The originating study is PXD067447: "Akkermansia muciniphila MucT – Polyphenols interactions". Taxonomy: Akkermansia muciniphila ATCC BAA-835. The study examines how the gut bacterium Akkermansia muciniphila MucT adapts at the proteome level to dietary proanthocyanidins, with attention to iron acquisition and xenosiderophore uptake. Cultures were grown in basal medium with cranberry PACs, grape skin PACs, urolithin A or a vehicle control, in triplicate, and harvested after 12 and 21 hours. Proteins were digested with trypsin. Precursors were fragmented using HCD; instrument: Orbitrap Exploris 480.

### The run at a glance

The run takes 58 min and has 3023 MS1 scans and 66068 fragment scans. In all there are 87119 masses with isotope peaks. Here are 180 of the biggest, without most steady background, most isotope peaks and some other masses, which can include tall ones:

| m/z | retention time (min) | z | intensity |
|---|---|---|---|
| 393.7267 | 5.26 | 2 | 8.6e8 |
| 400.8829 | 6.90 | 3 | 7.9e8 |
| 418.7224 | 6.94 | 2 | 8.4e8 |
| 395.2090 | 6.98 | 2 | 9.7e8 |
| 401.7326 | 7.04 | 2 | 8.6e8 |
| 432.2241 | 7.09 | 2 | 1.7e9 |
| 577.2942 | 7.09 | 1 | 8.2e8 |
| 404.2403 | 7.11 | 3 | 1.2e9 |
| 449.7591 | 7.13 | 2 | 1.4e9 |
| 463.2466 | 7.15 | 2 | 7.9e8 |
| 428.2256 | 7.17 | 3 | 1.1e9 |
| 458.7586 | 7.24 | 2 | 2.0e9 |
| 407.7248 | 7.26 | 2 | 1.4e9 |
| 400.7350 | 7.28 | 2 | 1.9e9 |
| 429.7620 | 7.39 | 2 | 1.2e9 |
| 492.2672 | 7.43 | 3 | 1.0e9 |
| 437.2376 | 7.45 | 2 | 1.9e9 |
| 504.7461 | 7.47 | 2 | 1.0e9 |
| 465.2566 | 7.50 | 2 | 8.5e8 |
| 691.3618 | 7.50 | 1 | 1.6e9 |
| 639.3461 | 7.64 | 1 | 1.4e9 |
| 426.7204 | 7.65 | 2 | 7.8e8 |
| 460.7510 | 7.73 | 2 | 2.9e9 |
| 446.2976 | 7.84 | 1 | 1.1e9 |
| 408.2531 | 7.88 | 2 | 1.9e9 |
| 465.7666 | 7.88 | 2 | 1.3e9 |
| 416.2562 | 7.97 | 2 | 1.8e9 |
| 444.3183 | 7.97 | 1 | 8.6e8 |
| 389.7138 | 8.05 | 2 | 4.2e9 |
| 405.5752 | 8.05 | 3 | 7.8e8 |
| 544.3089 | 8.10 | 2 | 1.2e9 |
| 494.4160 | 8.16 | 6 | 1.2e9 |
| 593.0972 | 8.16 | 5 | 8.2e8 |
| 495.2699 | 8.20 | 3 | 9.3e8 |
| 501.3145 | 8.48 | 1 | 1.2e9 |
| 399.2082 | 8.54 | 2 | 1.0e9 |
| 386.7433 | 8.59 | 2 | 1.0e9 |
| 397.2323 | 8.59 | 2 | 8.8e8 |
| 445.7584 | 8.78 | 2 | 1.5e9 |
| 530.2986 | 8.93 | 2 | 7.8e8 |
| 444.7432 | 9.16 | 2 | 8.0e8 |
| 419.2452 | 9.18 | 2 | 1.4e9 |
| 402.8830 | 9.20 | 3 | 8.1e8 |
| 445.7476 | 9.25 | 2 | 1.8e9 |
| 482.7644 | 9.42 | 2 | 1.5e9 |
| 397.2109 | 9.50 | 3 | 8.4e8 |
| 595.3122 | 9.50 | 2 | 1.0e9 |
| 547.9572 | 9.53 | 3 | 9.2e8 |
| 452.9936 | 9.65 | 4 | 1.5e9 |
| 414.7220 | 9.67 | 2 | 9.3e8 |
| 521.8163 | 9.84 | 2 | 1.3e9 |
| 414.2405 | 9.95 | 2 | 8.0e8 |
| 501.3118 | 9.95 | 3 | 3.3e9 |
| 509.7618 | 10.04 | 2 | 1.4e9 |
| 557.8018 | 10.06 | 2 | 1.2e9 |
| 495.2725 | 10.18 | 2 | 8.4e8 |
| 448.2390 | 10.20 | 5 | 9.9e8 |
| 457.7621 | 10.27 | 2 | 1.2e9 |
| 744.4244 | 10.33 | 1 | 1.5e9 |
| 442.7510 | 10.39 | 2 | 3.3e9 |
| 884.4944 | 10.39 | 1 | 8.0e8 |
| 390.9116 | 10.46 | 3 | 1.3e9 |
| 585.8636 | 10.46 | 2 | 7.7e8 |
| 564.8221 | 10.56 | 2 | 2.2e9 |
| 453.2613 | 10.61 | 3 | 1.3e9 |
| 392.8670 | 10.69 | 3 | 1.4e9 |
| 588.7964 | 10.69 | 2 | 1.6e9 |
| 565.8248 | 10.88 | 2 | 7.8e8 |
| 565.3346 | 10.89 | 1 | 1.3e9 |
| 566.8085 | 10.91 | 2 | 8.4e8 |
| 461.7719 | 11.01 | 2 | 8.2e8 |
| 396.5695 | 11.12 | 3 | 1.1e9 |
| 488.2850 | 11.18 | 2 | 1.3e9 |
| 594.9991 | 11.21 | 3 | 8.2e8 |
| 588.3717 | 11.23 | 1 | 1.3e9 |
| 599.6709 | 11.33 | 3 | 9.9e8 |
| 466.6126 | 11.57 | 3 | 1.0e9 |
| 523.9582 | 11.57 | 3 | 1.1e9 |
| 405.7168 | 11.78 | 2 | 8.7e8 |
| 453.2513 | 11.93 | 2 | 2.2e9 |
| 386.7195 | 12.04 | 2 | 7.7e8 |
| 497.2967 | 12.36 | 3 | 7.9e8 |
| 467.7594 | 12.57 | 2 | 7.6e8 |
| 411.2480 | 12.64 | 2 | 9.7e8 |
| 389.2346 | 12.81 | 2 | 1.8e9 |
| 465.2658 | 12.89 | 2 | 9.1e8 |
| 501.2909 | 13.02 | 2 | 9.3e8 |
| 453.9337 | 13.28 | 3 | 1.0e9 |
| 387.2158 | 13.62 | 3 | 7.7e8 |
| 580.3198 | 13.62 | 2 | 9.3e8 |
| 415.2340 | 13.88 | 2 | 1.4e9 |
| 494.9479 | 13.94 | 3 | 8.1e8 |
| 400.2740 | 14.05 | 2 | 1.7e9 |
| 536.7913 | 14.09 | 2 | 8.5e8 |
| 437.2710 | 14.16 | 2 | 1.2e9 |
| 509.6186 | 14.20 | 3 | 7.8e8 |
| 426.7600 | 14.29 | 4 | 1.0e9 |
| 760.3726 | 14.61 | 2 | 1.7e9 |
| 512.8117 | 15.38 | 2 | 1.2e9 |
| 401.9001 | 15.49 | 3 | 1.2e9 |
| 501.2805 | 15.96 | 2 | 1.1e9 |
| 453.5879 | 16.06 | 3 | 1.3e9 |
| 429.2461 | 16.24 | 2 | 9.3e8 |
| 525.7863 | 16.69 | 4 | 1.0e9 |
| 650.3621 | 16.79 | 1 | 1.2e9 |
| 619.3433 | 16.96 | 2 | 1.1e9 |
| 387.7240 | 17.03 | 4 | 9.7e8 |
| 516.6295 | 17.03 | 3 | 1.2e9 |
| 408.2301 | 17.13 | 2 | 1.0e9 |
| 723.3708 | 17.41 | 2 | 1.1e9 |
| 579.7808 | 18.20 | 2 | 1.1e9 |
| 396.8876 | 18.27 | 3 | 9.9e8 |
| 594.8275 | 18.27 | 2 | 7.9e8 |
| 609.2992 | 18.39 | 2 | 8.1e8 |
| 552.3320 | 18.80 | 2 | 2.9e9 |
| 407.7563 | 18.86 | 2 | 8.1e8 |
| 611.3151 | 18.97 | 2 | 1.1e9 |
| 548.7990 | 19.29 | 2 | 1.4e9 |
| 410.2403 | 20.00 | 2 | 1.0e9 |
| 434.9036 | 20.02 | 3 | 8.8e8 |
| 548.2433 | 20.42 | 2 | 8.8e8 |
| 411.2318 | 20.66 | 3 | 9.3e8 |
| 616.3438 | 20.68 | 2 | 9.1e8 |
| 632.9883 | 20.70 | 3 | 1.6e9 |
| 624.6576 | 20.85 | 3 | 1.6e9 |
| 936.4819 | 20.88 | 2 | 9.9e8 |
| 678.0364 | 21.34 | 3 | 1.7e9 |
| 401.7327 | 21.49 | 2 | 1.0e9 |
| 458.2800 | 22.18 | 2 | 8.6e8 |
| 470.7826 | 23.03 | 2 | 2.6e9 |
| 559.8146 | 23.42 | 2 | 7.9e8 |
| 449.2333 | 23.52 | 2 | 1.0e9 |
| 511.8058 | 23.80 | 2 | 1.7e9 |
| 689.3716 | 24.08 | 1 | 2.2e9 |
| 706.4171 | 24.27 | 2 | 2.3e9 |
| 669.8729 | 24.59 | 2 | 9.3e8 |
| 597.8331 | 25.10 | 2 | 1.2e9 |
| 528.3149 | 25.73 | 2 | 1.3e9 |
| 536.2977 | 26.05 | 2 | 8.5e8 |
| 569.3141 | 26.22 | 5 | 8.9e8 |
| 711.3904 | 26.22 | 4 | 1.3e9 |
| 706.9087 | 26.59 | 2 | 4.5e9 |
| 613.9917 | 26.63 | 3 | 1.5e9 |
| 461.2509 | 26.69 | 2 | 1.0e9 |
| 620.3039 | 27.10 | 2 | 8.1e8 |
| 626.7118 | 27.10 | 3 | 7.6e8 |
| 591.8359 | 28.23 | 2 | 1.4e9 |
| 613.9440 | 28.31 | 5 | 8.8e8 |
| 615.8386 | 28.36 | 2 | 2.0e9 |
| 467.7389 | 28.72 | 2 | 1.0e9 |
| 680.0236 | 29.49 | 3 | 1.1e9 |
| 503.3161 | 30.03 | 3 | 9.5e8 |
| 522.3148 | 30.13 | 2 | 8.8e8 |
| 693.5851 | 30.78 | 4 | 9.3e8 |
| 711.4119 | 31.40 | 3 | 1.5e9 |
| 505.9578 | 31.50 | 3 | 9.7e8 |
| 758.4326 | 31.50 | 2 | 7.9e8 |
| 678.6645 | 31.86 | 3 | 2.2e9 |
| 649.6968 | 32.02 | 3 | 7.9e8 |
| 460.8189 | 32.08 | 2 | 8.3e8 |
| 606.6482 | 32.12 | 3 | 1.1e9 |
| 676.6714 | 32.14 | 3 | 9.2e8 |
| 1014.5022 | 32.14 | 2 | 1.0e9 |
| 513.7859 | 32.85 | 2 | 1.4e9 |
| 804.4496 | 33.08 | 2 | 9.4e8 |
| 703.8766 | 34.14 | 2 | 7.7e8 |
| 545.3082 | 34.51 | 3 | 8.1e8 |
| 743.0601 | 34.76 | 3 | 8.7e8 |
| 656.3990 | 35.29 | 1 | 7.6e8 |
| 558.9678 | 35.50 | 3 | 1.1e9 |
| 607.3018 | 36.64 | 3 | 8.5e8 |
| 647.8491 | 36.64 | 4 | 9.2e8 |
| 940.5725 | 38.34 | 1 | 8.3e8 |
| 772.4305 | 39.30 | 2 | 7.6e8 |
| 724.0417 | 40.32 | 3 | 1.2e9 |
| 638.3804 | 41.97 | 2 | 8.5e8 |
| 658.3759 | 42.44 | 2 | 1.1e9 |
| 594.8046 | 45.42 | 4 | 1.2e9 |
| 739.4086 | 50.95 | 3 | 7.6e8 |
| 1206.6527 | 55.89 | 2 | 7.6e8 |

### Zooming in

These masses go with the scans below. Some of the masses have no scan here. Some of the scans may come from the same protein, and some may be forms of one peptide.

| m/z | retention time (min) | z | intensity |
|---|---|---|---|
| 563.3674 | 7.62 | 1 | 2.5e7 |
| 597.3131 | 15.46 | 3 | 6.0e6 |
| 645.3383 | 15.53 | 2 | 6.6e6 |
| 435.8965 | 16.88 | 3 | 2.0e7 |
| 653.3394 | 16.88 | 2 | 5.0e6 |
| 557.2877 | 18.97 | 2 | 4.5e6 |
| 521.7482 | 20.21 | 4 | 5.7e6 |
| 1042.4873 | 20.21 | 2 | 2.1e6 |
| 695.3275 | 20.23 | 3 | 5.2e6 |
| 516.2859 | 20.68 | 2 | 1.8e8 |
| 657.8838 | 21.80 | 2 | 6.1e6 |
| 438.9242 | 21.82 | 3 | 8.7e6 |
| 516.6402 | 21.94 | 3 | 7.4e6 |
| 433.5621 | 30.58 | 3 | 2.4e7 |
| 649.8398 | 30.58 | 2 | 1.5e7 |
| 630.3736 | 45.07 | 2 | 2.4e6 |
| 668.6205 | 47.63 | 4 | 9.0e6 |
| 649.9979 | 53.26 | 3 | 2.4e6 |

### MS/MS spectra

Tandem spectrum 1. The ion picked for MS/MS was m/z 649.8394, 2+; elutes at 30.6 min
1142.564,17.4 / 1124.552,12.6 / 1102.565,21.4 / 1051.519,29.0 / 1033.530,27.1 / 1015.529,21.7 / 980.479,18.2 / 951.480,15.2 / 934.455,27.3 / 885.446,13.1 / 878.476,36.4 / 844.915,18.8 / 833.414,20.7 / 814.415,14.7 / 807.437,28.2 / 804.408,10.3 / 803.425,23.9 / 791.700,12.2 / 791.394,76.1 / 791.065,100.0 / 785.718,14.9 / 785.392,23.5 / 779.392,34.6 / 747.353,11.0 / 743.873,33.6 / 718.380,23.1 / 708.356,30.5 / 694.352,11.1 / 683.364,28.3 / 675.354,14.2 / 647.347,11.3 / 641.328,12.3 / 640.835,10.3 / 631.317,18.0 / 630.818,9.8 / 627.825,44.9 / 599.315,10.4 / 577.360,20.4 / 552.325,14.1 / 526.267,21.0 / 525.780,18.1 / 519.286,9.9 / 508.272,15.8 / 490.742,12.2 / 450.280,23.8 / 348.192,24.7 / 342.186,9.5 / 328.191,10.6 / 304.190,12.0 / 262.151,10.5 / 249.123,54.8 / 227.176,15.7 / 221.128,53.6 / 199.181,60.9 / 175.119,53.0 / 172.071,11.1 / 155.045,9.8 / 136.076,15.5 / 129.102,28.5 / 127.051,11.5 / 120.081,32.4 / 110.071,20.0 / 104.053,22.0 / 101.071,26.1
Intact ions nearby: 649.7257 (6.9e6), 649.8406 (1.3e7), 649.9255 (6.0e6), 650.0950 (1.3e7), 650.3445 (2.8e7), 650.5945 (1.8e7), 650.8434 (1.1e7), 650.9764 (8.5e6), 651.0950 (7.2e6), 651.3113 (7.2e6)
Peak assignments:
175.119 y1 +R
577.360 y4 +VFR
951.480 y7 +MQD
525.780 y8^2 +V
599.315 y9^2 +F
249.123 b2 +TF
348.192 b3 +V
1124.552 b9
675.354 y5-NH3
803.425 y6-NH3
934.455 y7-NH3
1033.530 y8-NH3
221.128 a2
640.835 prec-H2O^2
641.328 prec-NH3^2
101.071 imm. Q
104.053 imm. M
120.081 imm. F
Top hit: TFVMQDVFRR (very high, 99%)
From: Cysteine--tRNA ligase (cysS, B2UQX2)
Probable co-eluting peptide: GNTFAQIKTEDKDGYNAIQVAFDAQKESR [z=5] - b2 172.071, y2 262.151, y4 519.286, y5 647.347, y6 718.380, y7 833.414, y8 980.479, y9 1051.519

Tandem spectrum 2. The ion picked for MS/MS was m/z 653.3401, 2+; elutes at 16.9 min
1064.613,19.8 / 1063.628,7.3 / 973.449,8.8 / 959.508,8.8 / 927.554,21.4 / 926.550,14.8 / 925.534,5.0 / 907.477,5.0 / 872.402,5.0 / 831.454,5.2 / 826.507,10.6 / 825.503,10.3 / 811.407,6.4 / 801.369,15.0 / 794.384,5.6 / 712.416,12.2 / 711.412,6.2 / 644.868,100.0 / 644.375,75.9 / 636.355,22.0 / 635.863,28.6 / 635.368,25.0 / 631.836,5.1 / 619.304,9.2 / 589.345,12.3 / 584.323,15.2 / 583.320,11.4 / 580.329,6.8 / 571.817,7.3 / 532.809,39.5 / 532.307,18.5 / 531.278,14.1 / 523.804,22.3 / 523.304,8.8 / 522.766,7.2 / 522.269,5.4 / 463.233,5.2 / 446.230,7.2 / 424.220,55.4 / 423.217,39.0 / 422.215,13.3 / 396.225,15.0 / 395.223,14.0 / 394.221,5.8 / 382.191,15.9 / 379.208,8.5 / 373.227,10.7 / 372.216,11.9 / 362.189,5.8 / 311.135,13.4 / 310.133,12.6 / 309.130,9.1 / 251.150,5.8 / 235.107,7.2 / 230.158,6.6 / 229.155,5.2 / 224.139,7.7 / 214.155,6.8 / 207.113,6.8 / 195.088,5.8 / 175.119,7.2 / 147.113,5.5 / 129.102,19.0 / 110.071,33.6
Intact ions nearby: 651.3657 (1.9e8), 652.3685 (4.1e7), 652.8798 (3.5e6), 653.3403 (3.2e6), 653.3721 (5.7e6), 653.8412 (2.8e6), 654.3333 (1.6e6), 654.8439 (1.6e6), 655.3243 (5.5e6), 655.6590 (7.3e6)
Peak assignments:
175.119 y1 +R
811.407 y6
531.278 y8^2 +HL
382.191 b3 +MLH
794.384 y6-NH3
907.477 y7-NH3
522.269 y8-H2O^2
522.766 y8-NH3^2
110.071 imm. H
Top hit: MLHLYDTRTR (high, 90%)
From: Cysteine--tRNA ligase (cysS, B2UQX2)

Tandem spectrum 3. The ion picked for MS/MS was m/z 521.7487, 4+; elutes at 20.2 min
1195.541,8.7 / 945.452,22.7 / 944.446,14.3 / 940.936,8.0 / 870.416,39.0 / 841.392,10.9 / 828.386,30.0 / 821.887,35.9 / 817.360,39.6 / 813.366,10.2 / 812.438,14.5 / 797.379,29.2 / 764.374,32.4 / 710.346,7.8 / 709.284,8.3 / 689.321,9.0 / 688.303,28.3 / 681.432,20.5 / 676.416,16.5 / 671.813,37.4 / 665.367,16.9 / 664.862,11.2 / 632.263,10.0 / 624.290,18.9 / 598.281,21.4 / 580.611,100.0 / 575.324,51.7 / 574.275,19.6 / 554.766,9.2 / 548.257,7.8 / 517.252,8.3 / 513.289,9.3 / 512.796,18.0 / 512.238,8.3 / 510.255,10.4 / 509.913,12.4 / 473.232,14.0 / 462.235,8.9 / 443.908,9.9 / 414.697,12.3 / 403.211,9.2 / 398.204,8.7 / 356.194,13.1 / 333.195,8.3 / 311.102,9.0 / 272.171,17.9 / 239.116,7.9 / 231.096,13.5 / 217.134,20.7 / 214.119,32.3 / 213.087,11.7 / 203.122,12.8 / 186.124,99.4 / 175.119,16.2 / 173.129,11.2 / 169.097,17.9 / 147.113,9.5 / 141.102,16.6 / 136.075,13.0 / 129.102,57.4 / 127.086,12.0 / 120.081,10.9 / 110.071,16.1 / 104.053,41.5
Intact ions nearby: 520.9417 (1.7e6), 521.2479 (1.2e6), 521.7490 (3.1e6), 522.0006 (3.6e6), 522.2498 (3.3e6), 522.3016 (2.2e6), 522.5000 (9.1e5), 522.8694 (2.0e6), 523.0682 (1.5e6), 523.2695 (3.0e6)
Peak assignments:
175.119 y1 +R
272.171 y2 +P
403.211 y3 +M
517.252 y4 +N
574.275 y5 +G
817.360 y7 +EN
945.452 y8 +K
473.232 y8^2
554.766 y9^2 +Y
1195.541 y10 +S
598.281 y10^2
671.813 y11^2 +F
764.374 y13^2 +GK
509.913 y13^3
821.887 y14^2 +D
548.257 y14^3
870.416 y15^2 +P
580.611 y15^3
624.290 y16^3 +M
214.119 b2 +NV
841.392 b15^2
813.366 y14-NH3^2
186.124 a2
213.087 int. PD
333.195 int. GKF
398.204 int. PDGK
104.053 imm. M
120.081 imm. F
136.075 imm. Y
Top hit: NVMPDGKFSYKENGNMPR (very high, 99%)
From: Terpene cyclase/mutase family protein (Amuc_1123, B2UR64)

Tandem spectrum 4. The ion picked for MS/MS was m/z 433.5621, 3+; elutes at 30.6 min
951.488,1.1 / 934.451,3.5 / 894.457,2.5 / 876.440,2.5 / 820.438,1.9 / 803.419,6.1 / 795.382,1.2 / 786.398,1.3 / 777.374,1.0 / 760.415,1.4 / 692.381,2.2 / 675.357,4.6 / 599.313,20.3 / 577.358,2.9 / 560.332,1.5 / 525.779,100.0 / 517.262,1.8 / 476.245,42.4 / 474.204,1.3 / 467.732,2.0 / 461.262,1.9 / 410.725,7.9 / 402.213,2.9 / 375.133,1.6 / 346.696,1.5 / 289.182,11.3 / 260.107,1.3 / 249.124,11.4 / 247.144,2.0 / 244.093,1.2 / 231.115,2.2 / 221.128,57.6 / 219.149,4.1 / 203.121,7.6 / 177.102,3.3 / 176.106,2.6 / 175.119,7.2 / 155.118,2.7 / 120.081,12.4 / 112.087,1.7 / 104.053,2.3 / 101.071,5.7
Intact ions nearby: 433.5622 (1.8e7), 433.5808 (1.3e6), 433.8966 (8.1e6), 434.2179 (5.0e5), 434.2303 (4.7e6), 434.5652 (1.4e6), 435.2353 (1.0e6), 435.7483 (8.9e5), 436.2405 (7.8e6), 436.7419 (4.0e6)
The same neutral mass as scan 1, at another charge and at about the same time. Recurring here: scan 1's b2, y1, y4, y7, y8^2 and y9^2.
Peak assignments:
175.119 y1 +R
577.358 y4 +VFR
289.182 y4^2
692.381 y5 +D
346.696 y5^2
820.438 y6 +Q
410.725 y6^2
951.488 y7 +M
476.245 y7^2
525.779 y8^2 +V
599.313 y9^2 +F
249.124 b2 +TF
461.262 y3-NH3
560.332 y4-NH3
675.357 y5-NH3
803.419 y6-NH3
402.213 y6-NH3^2
934.451 y7-NH3
467.732 y7-NH3^2
517.262 y8-NH3^2
231.115 b2-H2O
221.128 a2
219.149 int. FV-CO
244.093 int. QD
247.144 int. FV
260.107 int. MQ
375.133 int. MQD
474.204 int. VMQD
101.071 imm. Q
104.053 imm. M
112.087 imm. R-NH3
120.081 imm. F
Top hit: TFVMQDVFRR (very high, 99%)
From: Cysteine--tRNA ligase (cysS, B2UQX2)

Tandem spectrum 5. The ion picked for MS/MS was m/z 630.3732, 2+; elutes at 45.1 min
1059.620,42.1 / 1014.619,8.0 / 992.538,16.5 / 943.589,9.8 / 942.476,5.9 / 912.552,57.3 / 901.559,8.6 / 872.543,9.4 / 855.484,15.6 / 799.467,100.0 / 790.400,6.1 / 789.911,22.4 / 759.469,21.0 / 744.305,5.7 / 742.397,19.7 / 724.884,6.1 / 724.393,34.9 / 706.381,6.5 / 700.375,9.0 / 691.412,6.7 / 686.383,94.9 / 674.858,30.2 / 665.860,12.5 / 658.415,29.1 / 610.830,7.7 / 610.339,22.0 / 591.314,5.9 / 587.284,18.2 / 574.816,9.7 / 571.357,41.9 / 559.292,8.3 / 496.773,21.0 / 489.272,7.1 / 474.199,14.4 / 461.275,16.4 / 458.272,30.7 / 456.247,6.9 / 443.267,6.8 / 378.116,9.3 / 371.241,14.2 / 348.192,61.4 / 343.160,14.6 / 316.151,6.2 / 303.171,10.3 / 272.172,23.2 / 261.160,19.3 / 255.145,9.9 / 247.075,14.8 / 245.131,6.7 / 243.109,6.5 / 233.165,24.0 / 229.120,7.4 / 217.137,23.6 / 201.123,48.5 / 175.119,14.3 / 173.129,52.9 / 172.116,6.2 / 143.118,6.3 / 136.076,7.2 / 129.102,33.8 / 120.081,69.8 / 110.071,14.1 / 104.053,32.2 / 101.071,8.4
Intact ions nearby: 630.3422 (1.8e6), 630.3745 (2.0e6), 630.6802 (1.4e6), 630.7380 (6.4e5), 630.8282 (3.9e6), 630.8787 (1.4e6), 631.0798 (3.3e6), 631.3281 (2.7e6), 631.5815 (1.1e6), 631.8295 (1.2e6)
Peak assignments:
175.119 y1 +R
272.172 y2 +P
371.241 y3 +V
458.272 y4 +S
571.357 y5 +I
686.383 y6 +D
799.467 y7 +I
912.552 y8 +L
1059.620 y9 +F
201.123 b2 +SL
348.192 b3 +F
461.275 b4 +L
255.145 y2-NH3
443.267 b4-H2O
173.129 a2
229.120 int. ID
233.165 int. LF-CO
261.160 int. LF
316.151 int. DIS
489.272 int. FLID
120.081 imm. F
Top hit: SLFLIDISVPR (very high, 99%)
From: Glutamyl-tRNA reductase (hemA, B2ULP2)
Probable co-eluting peptide: MDMISPSIAALTPSLTLK [z=3] - b2 247.075, b3 378.116, y6 658.415, y8 872.543, y10 1014.619

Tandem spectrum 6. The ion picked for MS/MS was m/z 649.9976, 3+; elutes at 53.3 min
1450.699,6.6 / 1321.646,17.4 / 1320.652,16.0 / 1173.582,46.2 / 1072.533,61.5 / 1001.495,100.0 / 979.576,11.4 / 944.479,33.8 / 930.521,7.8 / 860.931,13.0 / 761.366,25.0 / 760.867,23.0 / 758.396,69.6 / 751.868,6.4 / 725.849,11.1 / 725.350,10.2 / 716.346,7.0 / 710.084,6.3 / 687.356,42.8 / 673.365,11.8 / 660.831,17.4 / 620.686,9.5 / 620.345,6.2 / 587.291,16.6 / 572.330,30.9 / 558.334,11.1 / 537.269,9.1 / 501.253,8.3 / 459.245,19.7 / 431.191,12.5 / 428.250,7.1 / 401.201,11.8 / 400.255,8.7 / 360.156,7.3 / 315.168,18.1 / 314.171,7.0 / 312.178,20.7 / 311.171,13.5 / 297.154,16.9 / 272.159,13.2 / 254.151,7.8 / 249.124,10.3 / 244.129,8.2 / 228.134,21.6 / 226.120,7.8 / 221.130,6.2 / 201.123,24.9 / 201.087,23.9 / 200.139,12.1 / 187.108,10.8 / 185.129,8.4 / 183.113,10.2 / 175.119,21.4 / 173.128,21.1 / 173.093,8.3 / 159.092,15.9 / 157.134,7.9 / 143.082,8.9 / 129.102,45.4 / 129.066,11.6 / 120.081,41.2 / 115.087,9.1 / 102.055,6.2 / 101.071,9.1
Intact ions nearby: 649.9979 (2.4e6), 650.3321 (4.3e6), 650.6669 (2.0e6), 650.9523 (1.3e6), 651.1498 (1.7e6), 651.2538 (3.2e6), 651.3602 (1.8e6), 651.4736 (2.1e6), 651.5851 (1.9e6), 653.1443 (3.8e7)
Peak assignments:
175.119 y1 +R
312.178 y2 +H
459.245 y3 +F
572.330 y4 +L
687.356 y5 +D
758.396 y6 +A
944.479 y7 +W
1001.495 y8 +G
501.253 y8^2
1072.533 y9 +A
1173.582 y10 +T
587.291 y10^2
1320.652 y11 +F
660.831 y11^2
725.350 y12^2 +E
760.867 y13^2 +A
860.931 y15^2 +SL
129.066 b2 +AG
228.134 b3 +V
315.168 b4 +S
428.250 b5 +L
716.346 y12-H2O^2
751.868 y13-H2O^2
297.154 b4-H2O
101.071 a2
200.139 a3
400.255 a5
157.134 int. LA-CO
173.093 int. TA
173.128 int. SL-CO
183.113 int. SL-H2O
185.129 int. LA
187.108 int. VS
201.087 int. AE
201.123 int. SL
221.130 int. FT-CO
226.120 int. GVS-H2O
244.129 int. GVS
249.124 int. FT
254.151 int. SLA-H2O
272.159 int. SLA
314.171 int. LAE
401.201 int. SLAE
102.055 imm. E
120.081 imm. F
159.092 imm. W
725.849 y12^2 isotope
761.366 y13^2 isotope
1321.646 y11 isotope
Top hit: AGVSLAEFTAGWADLFHR (very high, 99%)
From: Cysteine--tRNA ligase (cysS, B2UQX2)

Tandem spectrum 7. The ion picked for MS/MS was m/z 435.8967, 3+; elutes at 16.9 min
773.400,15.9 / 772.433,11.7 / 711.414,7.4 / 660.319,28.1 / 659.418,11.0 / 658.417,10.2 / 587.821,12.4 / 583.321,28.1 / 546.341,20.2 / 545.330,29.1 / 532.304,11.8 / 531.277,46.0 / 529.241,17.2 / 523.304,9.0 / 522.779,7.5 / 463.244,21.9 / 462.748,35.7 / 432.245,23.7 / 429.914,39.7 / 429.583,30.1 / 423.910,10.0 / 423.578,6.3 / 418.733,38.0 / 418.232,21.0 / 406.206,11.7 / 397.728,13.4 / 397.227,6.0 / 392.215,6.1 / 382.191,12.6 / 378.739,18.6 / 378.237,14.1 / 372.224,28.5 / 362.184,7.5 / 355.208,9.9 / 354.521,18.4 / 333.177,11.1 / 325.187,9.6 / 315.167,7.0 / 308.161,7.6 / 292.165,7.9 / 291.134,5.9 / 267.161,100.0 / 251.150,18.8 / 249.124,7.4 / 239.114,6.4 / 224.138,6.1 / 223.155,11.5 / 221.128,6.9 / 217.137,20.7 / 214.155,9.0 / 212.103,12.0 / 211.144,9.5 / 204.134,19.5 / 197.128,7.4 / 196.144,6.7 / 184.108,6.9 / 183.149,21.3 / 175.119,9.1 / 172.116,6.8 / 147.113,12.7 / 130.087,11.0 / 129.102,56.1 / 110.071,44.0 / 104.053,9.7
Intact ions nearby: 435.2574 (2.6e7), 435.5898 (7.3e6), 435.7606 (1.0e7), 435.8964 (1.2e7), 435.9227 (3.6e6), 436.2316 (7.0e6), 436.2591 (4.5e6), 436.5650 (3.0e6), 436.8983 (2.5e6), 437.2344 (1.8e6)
The same neutral mass as scan 2, at another charge and at about the same time. Shared peaks include scan 2's b3, y1 and y8^2.
Peak assignments:
175.119 y1 +R
267.161 y4^2 +TRT
406.206 y6^2 +YD
462.748 y7^2 +L
531.277 y8^2 +H
354.521 y8^3
587.821 y9^2 +L
392.215 y9^3
382.191 b3 +MLH
217.137 a2
529.241 int. HLYD
104.053 imm. M
110.071 imm. H
Top hit: MLHLYDTRTR (very high, 99%)
From: Cysteine--tRNA ligase (cysS, B2UQX2)
Probable co-eluting peptide: NPLIVEGK [z=2] - y1 147.113, y2 204.134, b2 212.103, b3 325.187, y3 333.177, y4 432.245, y5 545.330, y6 658.417

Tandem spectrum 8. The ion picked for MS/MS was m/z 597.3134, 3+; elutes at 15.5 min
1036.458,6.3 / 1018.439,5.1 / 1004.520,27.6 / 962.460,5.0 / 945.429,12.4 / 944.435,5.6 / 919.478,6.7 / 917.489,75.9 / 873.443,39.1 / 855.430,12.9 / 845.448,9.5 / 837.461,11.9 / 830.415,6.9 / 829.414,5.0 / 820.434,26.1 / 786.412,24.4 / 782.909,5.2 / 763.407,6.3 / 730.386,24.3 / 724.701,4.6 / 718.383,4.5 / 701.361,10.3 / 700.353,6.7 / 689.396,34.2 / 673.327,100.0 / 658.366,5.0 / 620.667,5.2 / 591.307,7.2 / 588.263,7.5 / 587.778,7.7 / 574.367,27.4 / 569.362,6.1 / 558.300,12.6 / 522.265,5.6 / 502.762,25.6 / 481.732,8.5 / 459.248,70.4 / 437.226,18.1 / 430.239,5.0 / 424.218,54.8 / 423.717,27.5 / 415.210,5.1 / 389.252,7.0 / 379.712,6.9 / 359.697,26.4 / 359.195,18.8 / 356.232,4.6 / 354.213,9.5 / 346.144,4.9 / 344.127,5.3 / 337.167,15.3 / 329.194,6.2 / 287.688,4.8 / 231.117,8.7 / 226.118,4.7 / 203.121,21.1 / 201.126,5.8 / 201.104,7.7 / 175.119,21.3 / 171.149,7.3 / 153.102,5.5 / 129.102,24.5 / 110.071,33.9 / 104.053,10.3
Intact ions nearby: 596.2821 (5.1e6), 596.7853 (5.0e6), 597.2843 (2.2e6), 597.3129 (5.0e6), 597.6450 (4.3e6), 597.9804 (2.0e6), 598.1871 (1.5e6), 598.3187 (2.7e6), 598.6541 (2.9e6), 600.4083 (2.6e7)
Peak assignments:
175.119 y1 +R
389.252 y3 +TL
574.367 y5 +GK
287.688 y5^2
689.396 y6 +D
820.434 y7 +M
917.489 y8 +P
459.248 y8^2
1004.520 y9 +S
502.762 y9^2
430.239 b4
558.300 b5 +Q
673.327 b6 +D
337.167 b6^2
786.412 b7 +I
873.443 b8 +S
437.226 b8^2
855.430 b8-H2O
845.448 a8
591.307 prec-H2O^3
329.194 int. RTA
344.127 int. PMD
104.053 imm. M
Top hit: TRTAQDISPMDGKTLR (very high, 99%)
From: Cysteine--tRNA ligase (cysS, B2UQX2)

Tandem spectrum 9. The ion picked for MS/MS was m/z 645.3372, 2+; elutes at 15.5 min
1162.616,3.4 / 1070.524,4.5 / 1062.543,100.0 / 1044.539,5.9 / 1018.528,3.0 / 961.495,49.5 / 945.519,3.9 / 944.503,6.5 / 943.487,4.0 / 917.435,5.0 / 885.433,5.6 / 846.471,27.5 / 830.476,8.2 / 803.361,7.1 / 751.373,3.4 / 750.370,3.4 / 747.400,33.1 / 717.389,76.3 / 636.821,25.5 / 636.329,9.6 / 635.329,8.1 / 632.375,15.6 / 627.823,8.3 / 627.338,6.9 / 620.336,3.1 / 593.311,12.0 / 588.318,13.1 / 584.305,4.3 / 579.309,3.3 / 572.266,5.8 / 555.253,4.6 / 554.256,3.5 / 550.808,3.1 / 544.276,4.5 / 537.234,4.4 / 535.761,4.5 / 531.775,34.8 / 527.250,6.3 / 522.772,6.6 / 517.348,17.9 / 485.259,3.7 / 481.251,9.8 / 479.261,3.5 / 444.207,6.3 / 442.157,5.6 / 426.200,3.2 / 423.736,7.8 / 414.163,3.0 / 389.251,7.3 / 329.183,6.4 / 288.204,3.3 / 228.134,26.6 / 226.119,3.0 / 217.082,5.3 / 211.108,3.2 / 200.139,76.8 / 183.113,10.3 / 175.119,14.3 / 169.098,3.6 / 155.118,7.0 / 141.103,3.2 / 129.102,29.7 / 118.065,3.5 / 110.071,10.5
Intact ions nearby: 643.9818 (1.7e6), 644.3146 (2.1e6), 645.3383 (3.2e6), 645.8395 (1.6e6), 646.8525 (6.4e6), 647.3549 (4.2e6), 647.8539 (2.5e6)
Peak assignments:
175.119 y1 +R
288.204 y2 +I
389.251 y3 +T
517.348 y4 +K
632.375 y5 +D
747.400 y6 +D
846.471 y7 +V
423.736 y7^2
961.495 y8 +D
481.251 y8^2
1062.543 y9 +T
531.775 y9^2
588.318 y10^2 +L
228.134 b2 +NL
329.183 b3 +T
444.207 b4 +D
943.487 y8-H2O
1044.539 y9-H2O
522.772 y9-H2O^2
579.309 y10-H2O^2
211.108 b2-NH3
426.200 b4-H2O
200.139 a2
636.329 prec-H2O^2
636.821 prec-NH3^2
217.082 int. TD
Top hit: NLTDVDDKTIR (very high, 99%)
From: Cysteine--tRNA ligase (cysS, B2UQX2)
Probable co-eluting peptide: AGTDNLPTSTGVR [z=2] - b6 572.266, y6 620.336, y7 717.389, y8 830.476

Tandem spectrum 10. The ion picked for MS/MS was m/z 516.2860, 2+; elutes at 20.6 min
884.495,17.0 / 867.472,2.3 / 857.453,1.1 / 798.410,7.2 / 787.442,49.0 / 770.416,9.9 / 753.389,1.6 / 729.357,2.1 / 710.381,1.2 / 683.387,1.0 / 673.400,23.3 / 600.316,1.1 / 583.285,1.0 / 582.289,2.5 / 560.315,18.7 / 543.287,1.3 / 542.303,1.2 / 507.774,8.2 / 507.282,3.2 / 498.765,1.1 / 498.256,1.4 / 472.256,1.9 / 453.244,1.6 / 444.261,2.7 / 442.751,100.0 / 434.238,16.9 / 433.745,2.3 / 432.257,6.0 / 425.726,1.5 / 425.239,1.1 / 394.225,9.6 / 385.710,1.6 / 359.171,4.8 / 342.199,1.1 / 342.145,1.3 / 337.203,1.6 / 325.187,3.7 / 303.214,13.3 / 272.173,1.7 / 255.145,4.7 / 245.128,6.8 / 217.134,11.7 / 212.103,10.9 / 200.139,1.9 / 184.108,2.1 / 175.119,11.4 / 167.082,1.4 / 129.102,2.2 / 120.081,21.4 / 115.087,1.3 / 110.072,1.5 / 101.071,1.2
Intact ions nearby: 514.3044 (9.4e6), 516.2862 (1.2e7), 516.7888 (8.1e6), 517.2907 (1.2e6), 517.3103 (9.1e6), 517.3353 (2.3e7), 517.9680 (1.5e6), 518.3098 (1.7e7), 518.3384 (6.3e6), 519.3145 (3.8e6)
Peak assignments:
175.119 y1 +R
542.303 b4
770.416 b6 +EV
385.710 b6^2
857.453 b7 +S
245.128 y2-NH3
472.256 y4-H2O
600.316 y5-H2O
753.389 b6-NH3
507.282 prec-H2O^2
507.774 prec-NH3^2
101.071 imm. Q
Top hit: SRK[Acetyl]QEVSR (very low, 30%)
From: Glutamyl-tRNA reductase (hemA, B2ULP2), if the peptide is right

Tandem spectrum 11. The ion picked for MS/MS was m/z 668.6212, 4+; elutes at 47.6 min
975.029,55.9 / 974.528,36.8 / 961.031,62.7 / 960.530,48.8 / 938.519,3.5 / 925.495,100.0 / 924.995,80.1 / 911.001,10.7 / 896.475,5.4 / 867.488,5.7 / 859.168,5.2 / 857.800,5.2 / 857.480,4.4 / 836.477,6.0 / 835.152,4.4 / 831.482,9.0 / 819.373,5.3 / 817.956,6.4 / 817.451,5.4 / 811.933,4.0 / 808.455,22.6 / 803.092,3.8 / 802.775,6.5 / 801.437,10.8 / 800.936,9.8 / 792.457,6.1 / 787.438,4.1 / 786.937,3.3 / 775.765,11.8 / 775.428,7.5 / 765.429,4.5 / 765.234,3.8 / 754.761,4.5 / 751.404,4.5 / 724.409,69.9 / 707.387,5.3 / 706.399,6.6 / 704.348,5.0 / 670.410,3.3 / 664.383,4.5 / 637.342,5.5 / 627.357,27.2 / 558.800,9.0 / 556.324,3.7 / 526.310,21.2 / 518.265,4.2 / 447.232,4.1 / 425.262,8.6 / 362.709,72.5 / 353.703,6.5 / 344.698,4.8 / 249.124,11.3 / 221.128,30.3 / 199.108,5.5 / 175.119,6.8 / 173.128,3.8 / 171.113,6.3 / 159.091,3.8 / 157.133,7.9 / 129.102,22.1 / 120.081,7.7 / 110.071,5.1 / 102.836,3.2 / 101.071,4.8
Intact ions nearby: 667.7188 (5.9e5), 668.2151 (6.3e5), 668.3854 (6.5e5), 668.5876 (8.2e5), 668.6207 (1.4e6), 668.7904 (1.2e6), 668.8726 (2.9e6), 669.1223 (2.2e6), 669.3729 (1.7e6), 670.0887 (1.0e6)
Peak assignments:
175.119 y1 +R
425.262 y3 +HI
526.310 y4 +T
627.357 y5 +T
724.409 y6 +P
362.709 y6^2
775.428 y20^3
808.455 y21^3 +V
857.480 y22^3 +F
249.124 b2 +TF
896.475 b15^2
924.995 b16^2 +G
974.528 b17^2 +V
706.399 y6-H2O
707.387 y6-NH3
353.703 y6-H2O^2
221.128 a2
171.113 int. LG
199.108 int. PT
101.071 imm. Q
110.071 imm. H
120.081 imm. F
775.765 y20^3 isotope
925.495 b16^2 isotope
975.029 b17^2 isotope
Top hit: TFVMQDVFRRVLELGGVPTTHIR (high, 90%)
From: Cysteine--tRNA ligase (cysS, B2UQX2)
Probable co-eluting peptide: GFRIIPFIQLDWAGNTR [z=3] - y4 447.232, y5 518.265, y6 704.348, y7 819.373, b7 831.482

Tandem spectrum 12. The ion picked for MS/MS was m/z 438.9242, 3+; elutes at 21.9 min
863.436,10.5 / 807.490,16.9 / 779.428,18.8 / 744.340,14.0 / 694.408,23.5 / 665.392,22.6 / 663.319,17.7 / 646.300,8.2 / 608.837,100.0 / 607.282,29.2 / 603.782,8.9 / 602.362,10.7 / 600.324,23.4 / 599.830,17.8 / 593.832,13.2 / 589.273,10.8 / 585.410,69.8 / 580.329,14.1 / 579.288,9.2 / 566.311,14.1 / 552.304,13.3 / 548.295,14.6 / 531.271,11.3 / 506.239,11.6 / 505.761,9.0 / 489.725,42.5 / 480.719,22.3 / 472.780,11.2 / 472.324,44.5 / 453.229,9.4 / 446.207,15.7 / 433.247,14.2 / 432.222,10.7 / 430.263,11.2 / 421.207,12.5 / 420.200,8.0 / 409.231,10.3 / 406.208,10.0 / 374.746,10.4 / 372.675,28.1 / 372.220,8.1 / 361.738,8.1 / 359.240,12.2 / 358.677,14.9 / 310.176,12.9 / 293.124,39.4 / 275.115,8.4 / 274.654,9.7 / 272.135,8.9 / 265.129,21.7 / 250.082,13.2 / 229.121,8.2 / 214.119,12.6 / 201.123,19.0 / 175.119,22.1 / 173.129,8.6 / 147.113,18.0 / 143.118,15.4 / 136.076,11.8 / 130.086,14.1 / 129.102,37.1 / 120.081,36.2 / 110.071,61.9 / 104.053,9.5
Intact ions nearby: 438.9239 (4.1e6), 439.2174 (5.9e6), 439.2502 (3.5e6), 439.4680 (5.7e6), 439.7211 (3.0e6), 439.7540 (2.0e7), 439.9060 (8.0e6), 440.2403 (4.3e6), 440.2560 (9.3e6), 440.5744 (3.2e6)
Peak assignments:
147.113 y1 +K
602.362 y5
593.832 y10^2
600.324 b5
129.102 y1-H2O
130.086 y1-NH3
229.121 y4-NH3^2
433.247 prec-NH3^3
Top hit: KGLDWIKNNVK (high, 90%)
From: Terpene cyclase/mutase family protein (Amuc_1123, B2UR64)
Probable co-eluting peptide: RDFSTHFSLDNMRK [z=4] - b2 272.135, b4 506.239, y4 548.295, b5 607.282, b6 744.340, y7 863.436

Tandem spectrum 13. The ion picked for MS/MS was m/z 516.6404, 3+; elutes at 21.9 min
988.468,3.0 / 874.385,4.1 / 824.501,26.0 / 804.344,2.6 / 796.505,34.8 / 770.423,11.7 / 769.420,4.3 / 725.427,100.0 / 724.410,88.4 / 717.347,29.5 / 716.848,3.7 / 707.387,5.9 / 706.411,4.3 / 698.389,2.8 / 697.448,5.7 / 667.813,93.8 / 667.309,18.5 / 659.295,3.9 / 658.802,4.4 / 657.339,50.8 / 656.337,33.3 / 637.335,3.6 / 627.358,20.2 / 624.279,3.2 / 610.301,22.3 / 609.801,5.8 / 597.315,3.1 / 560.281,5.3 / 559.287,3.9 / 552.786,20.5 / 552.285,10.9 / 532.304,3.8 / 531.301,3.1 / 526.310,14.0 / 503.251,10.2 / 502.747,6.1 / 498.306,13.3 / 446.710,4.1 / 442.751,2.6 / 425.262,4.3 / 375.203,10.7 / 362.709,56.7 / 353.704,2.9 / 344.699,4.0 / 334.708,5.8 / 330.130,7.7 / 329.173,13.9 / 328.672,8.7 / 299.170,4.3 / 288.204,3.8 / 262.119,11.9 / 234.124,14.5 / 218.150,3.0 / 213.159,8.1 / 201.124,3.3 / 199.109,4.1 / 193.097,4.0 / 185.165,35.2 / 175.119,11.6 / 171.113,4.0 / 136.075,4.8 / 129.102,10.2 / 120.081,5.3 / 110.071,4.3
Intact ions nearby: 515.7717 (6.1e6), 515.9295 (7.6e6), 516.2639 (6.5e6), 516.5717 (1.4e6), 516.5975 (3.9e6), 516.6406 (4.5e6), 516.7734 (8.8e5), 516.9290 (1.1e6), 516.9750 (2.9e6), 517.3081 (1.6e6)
Relative to scan 11, the neutral mass is about 1123.56 Da lighter. Recurring here: that scan's y1, y3, y4, y5, y6 and y6^2.
Peak assignments:
175.119 y1 +R
288.204 y2 +I
425.262 y3 +H
526.310 y4 +T
627.358 y5 +T
724.410 y6 +P
362.709 y6^2
498.306 b4
334.708 b6^2 +LG
725.427 b7 +G
824.501 b8 +V
707.387 y6-NH3
353.704 y6-H2O^2
120.081 b2-NH3^2
796.505 a8
110.071 imm. H
Top hit: RVLELGGVPTTHIR (very high, 99%)
From: Cysteine--tRNA ligase (cysS, B2UQX2)
Probable co-eluting peptide: NFLPPESAR [z=2] - b2 262.119, b3 375.203, y5 559.287, y6 656.337, y7 769.420

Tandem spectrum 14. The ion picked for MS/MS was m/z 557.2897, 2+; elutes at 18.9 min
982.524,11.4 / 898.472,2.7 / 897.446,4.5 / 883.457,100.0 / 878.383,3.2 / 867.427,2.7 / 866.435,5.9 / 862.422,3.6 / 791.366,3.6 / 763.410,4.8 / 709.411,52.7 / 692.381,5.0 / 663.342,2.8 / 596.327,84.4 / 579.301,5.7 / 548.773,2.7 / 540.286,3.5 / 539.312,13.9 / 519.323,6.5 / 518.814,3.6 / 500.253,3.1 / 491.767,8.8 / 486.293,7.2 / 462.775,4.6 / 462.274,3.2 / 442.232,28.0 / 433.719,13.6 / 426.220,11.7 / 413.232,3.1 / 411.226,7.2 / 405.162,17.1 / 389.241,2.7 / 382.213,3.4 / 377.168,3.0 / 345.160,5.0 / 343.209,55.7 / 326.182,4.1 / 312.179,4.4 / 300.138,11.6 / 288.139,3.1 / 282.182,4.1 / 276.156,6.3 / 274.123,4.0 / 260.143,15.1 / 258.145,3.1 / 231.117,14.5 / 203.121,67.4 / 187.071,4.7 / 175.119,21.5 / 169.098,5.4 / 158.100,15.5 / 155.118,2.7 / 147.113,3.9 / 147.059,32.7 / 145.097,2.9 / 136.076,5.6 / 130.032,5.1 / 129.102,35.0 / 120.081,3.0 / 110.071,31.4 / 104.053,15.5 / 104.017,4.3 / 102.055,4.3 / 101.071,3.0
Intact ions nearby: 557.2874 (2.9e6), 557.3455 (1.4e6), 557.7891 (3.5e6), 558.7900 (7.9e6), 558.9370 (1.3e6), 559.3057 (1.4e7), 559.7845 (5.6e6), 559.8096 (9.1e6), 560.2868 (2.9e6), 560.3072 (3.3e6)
Peak assignments:
175.119 y1 +R
312.179 y2 +H
426.220 y3 +N
596.327 y5 +GL
709.411 y6 +L
883.457 y7 +C[Propionamide]
442.232 y7^2
982.524 y8 +V
491.767 y8^2
231.117 b2 +MV
405.162 b3 +C[Propionamide]
579.301 y5-NH3
692.381 y6-NH3
866.435 y7-NH3
433.719 y7-NH3^2
203.121 a2
377.168 a3
548.773 prec-NH3^2
260.143 int. C[Propionamide]L-CO
274.123 int. VC[Propionamide]
288.139 int. C[Propionamide]L
345.160 int. C[Propionamide]LG
104.053 imm. M
110.071 imm. H
Top hit: MVC[Propionamide]LGLNHR (high, 90%)
From: Glutamyl-tRNA reductase (hemA, B2ULP2)

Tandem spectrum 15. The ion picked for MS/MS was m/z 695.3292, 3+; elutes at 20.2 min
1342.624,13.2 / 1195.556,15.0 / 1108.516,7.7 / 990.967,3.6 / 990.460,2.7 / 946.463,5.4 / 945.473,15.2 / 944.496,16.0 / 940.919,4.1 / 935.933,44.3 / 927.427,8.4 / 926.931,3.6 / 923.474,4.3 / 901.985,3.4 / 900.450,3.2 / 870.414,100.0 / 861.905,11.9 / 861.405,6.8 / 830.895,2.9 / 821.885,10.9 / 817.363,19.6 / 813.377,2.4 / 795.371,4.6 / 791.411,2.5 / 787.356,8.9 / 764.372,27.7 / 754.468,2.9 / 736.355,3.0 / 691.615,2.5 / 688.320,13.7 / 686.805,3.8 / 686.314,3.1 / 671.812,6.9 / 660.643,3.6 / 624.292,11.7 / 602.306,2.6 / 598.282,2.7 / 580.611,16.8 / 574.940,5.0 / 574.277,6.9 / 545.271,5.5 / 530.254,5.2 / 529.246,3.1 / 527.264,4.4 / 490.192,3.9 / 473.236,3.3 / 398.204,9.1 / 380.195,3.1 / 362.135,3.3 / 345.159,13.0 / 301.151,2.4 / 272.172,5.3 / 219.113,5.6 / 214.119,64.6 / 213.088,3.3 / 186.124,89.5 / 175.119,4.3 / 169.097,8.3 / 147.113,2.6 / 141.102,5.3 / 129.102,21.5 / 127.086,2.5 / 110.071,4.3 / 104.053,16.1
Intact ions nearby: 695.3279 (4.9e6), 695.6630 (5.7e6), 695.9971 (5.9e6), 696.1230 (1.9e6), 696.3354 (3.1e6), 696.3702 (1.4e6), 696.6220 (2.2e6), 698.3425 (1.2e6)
The same neutral mass as scan 3, in a different charge state and at about the same time. Recurring here: that scan's y10, y10^2, y11^2, y13^2, y14^2, y15^2, y15^3 and y16^3.
Peak assignments:
175.119 y1 +R
272.172 y2 +P
574.277 y5 +GNM
688.320 y6 +N
817.363 y7 +E
473.236 y8^2 +K
1108.516 y9 +Y
1195.556 y10 +S
598.282 y10^2
1342.624 y11 +F
671.812 y11^2
764.372 y13^2 +GK
821.885 y14^2 +D
870.414 y15^2 +P
580.611 y15^3
935.933 y16^2 +M
624.292 y16^3
214.119 b2 +NV
345.159 b3 +M
813.377 y14-NH3^2
861.405 y15-H2O^2
861.905 y15-NH3^2
926.931 y16-H2O^2
927.427 y16-NH3^2
186.124 a2
213.088 int. PD
301.151 int. DGK
398.204 int. PDGK
545.271 int. PDGKF
104.053 imm. M
Top hit: NVMPDGKFSYKENGNMPR (very high, 99%)
From: Terpene cyclase/mutase family protein (Amuc_1123, B2UR64)

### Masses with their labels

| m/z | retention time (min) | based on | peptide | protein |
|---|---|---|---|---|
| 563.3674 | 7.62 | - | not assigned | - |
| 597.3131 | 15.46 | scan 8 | TRTAQDISPMDGKTLR | cysS |
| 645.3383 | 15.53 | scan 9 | NLTDVDDKTIR | cysS |
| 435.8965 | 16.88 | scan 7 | MLHLYDTRTR | cysS |
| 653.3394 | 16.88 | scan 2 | MLHLYDTRTR | cysS |
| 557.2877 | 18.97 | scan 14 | MVC[Propionamide]LGLNHR | hemA |
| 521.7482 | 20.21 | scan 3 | NVMPDGKFSYKENGNMPR | Terpene cyclase/mutase family protein (B2UR64) |
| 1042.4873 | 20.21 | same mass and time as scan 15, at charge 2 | NVMPDGKFSYKENGNMPR | Terpene cyclase/mutase family protein (B2UR64) |
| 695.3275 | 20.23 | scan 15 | NVMPDGKFSYKENGNMPR | Terpene cyclase/mutase family protein (B2UR64) |
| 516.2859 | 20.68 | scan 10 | SRK[Acetyl]QEVSR (only a guess) | hemA, if the peptide is right |
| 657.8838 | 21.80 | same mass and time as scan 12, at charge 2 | KGLDWIKNNVK | Terpene cyclase/mutase family protein (B2UR64) |
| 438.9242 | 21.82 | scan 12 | KGLDWIKNNVK | Terpene cyclase/mutase family protein (B2UR64) |
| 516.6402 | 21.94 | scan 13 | RVLELGGVPTTHIR | cysS |
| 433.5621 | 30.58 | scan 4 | TFVMQDVFRR | cysS |
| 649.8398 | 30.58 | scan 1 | TFVMQDVFRR | cysS |
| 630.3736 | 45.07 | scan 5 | SLFLIDISVPR | hemA |
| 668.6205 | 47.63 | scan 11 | TFVMQDVFRRVLELGGVPTTHIR | cysS |
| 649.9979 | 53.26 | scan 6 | AGVSLAEFTAGWADLFHR | cysS |

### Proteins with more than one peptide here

- Scans 1, 2, 4, 6, 7, 8, 9, 11 and 13: 7 peptides of Cysteine--tRNA ligase (cysS, B2UQX2). These scans cover residues 1-24, 43-76 and 81-98 of its 471 residues.
- Scans 3, 12 and 15: 2 peptides of Terpene cyclase/mutase family protein (Amuc_1123, B2UR64). These scans cover residues 348-365 and 389-399 of its 500 residues.
- Scans 5 and 14: 2 peptides of Glutamyl-tRNA reductase (hemA, B2ULP2). These scans cover residues 3-11 and 272-282 of its 340 residues. Scan 10 may belong here too.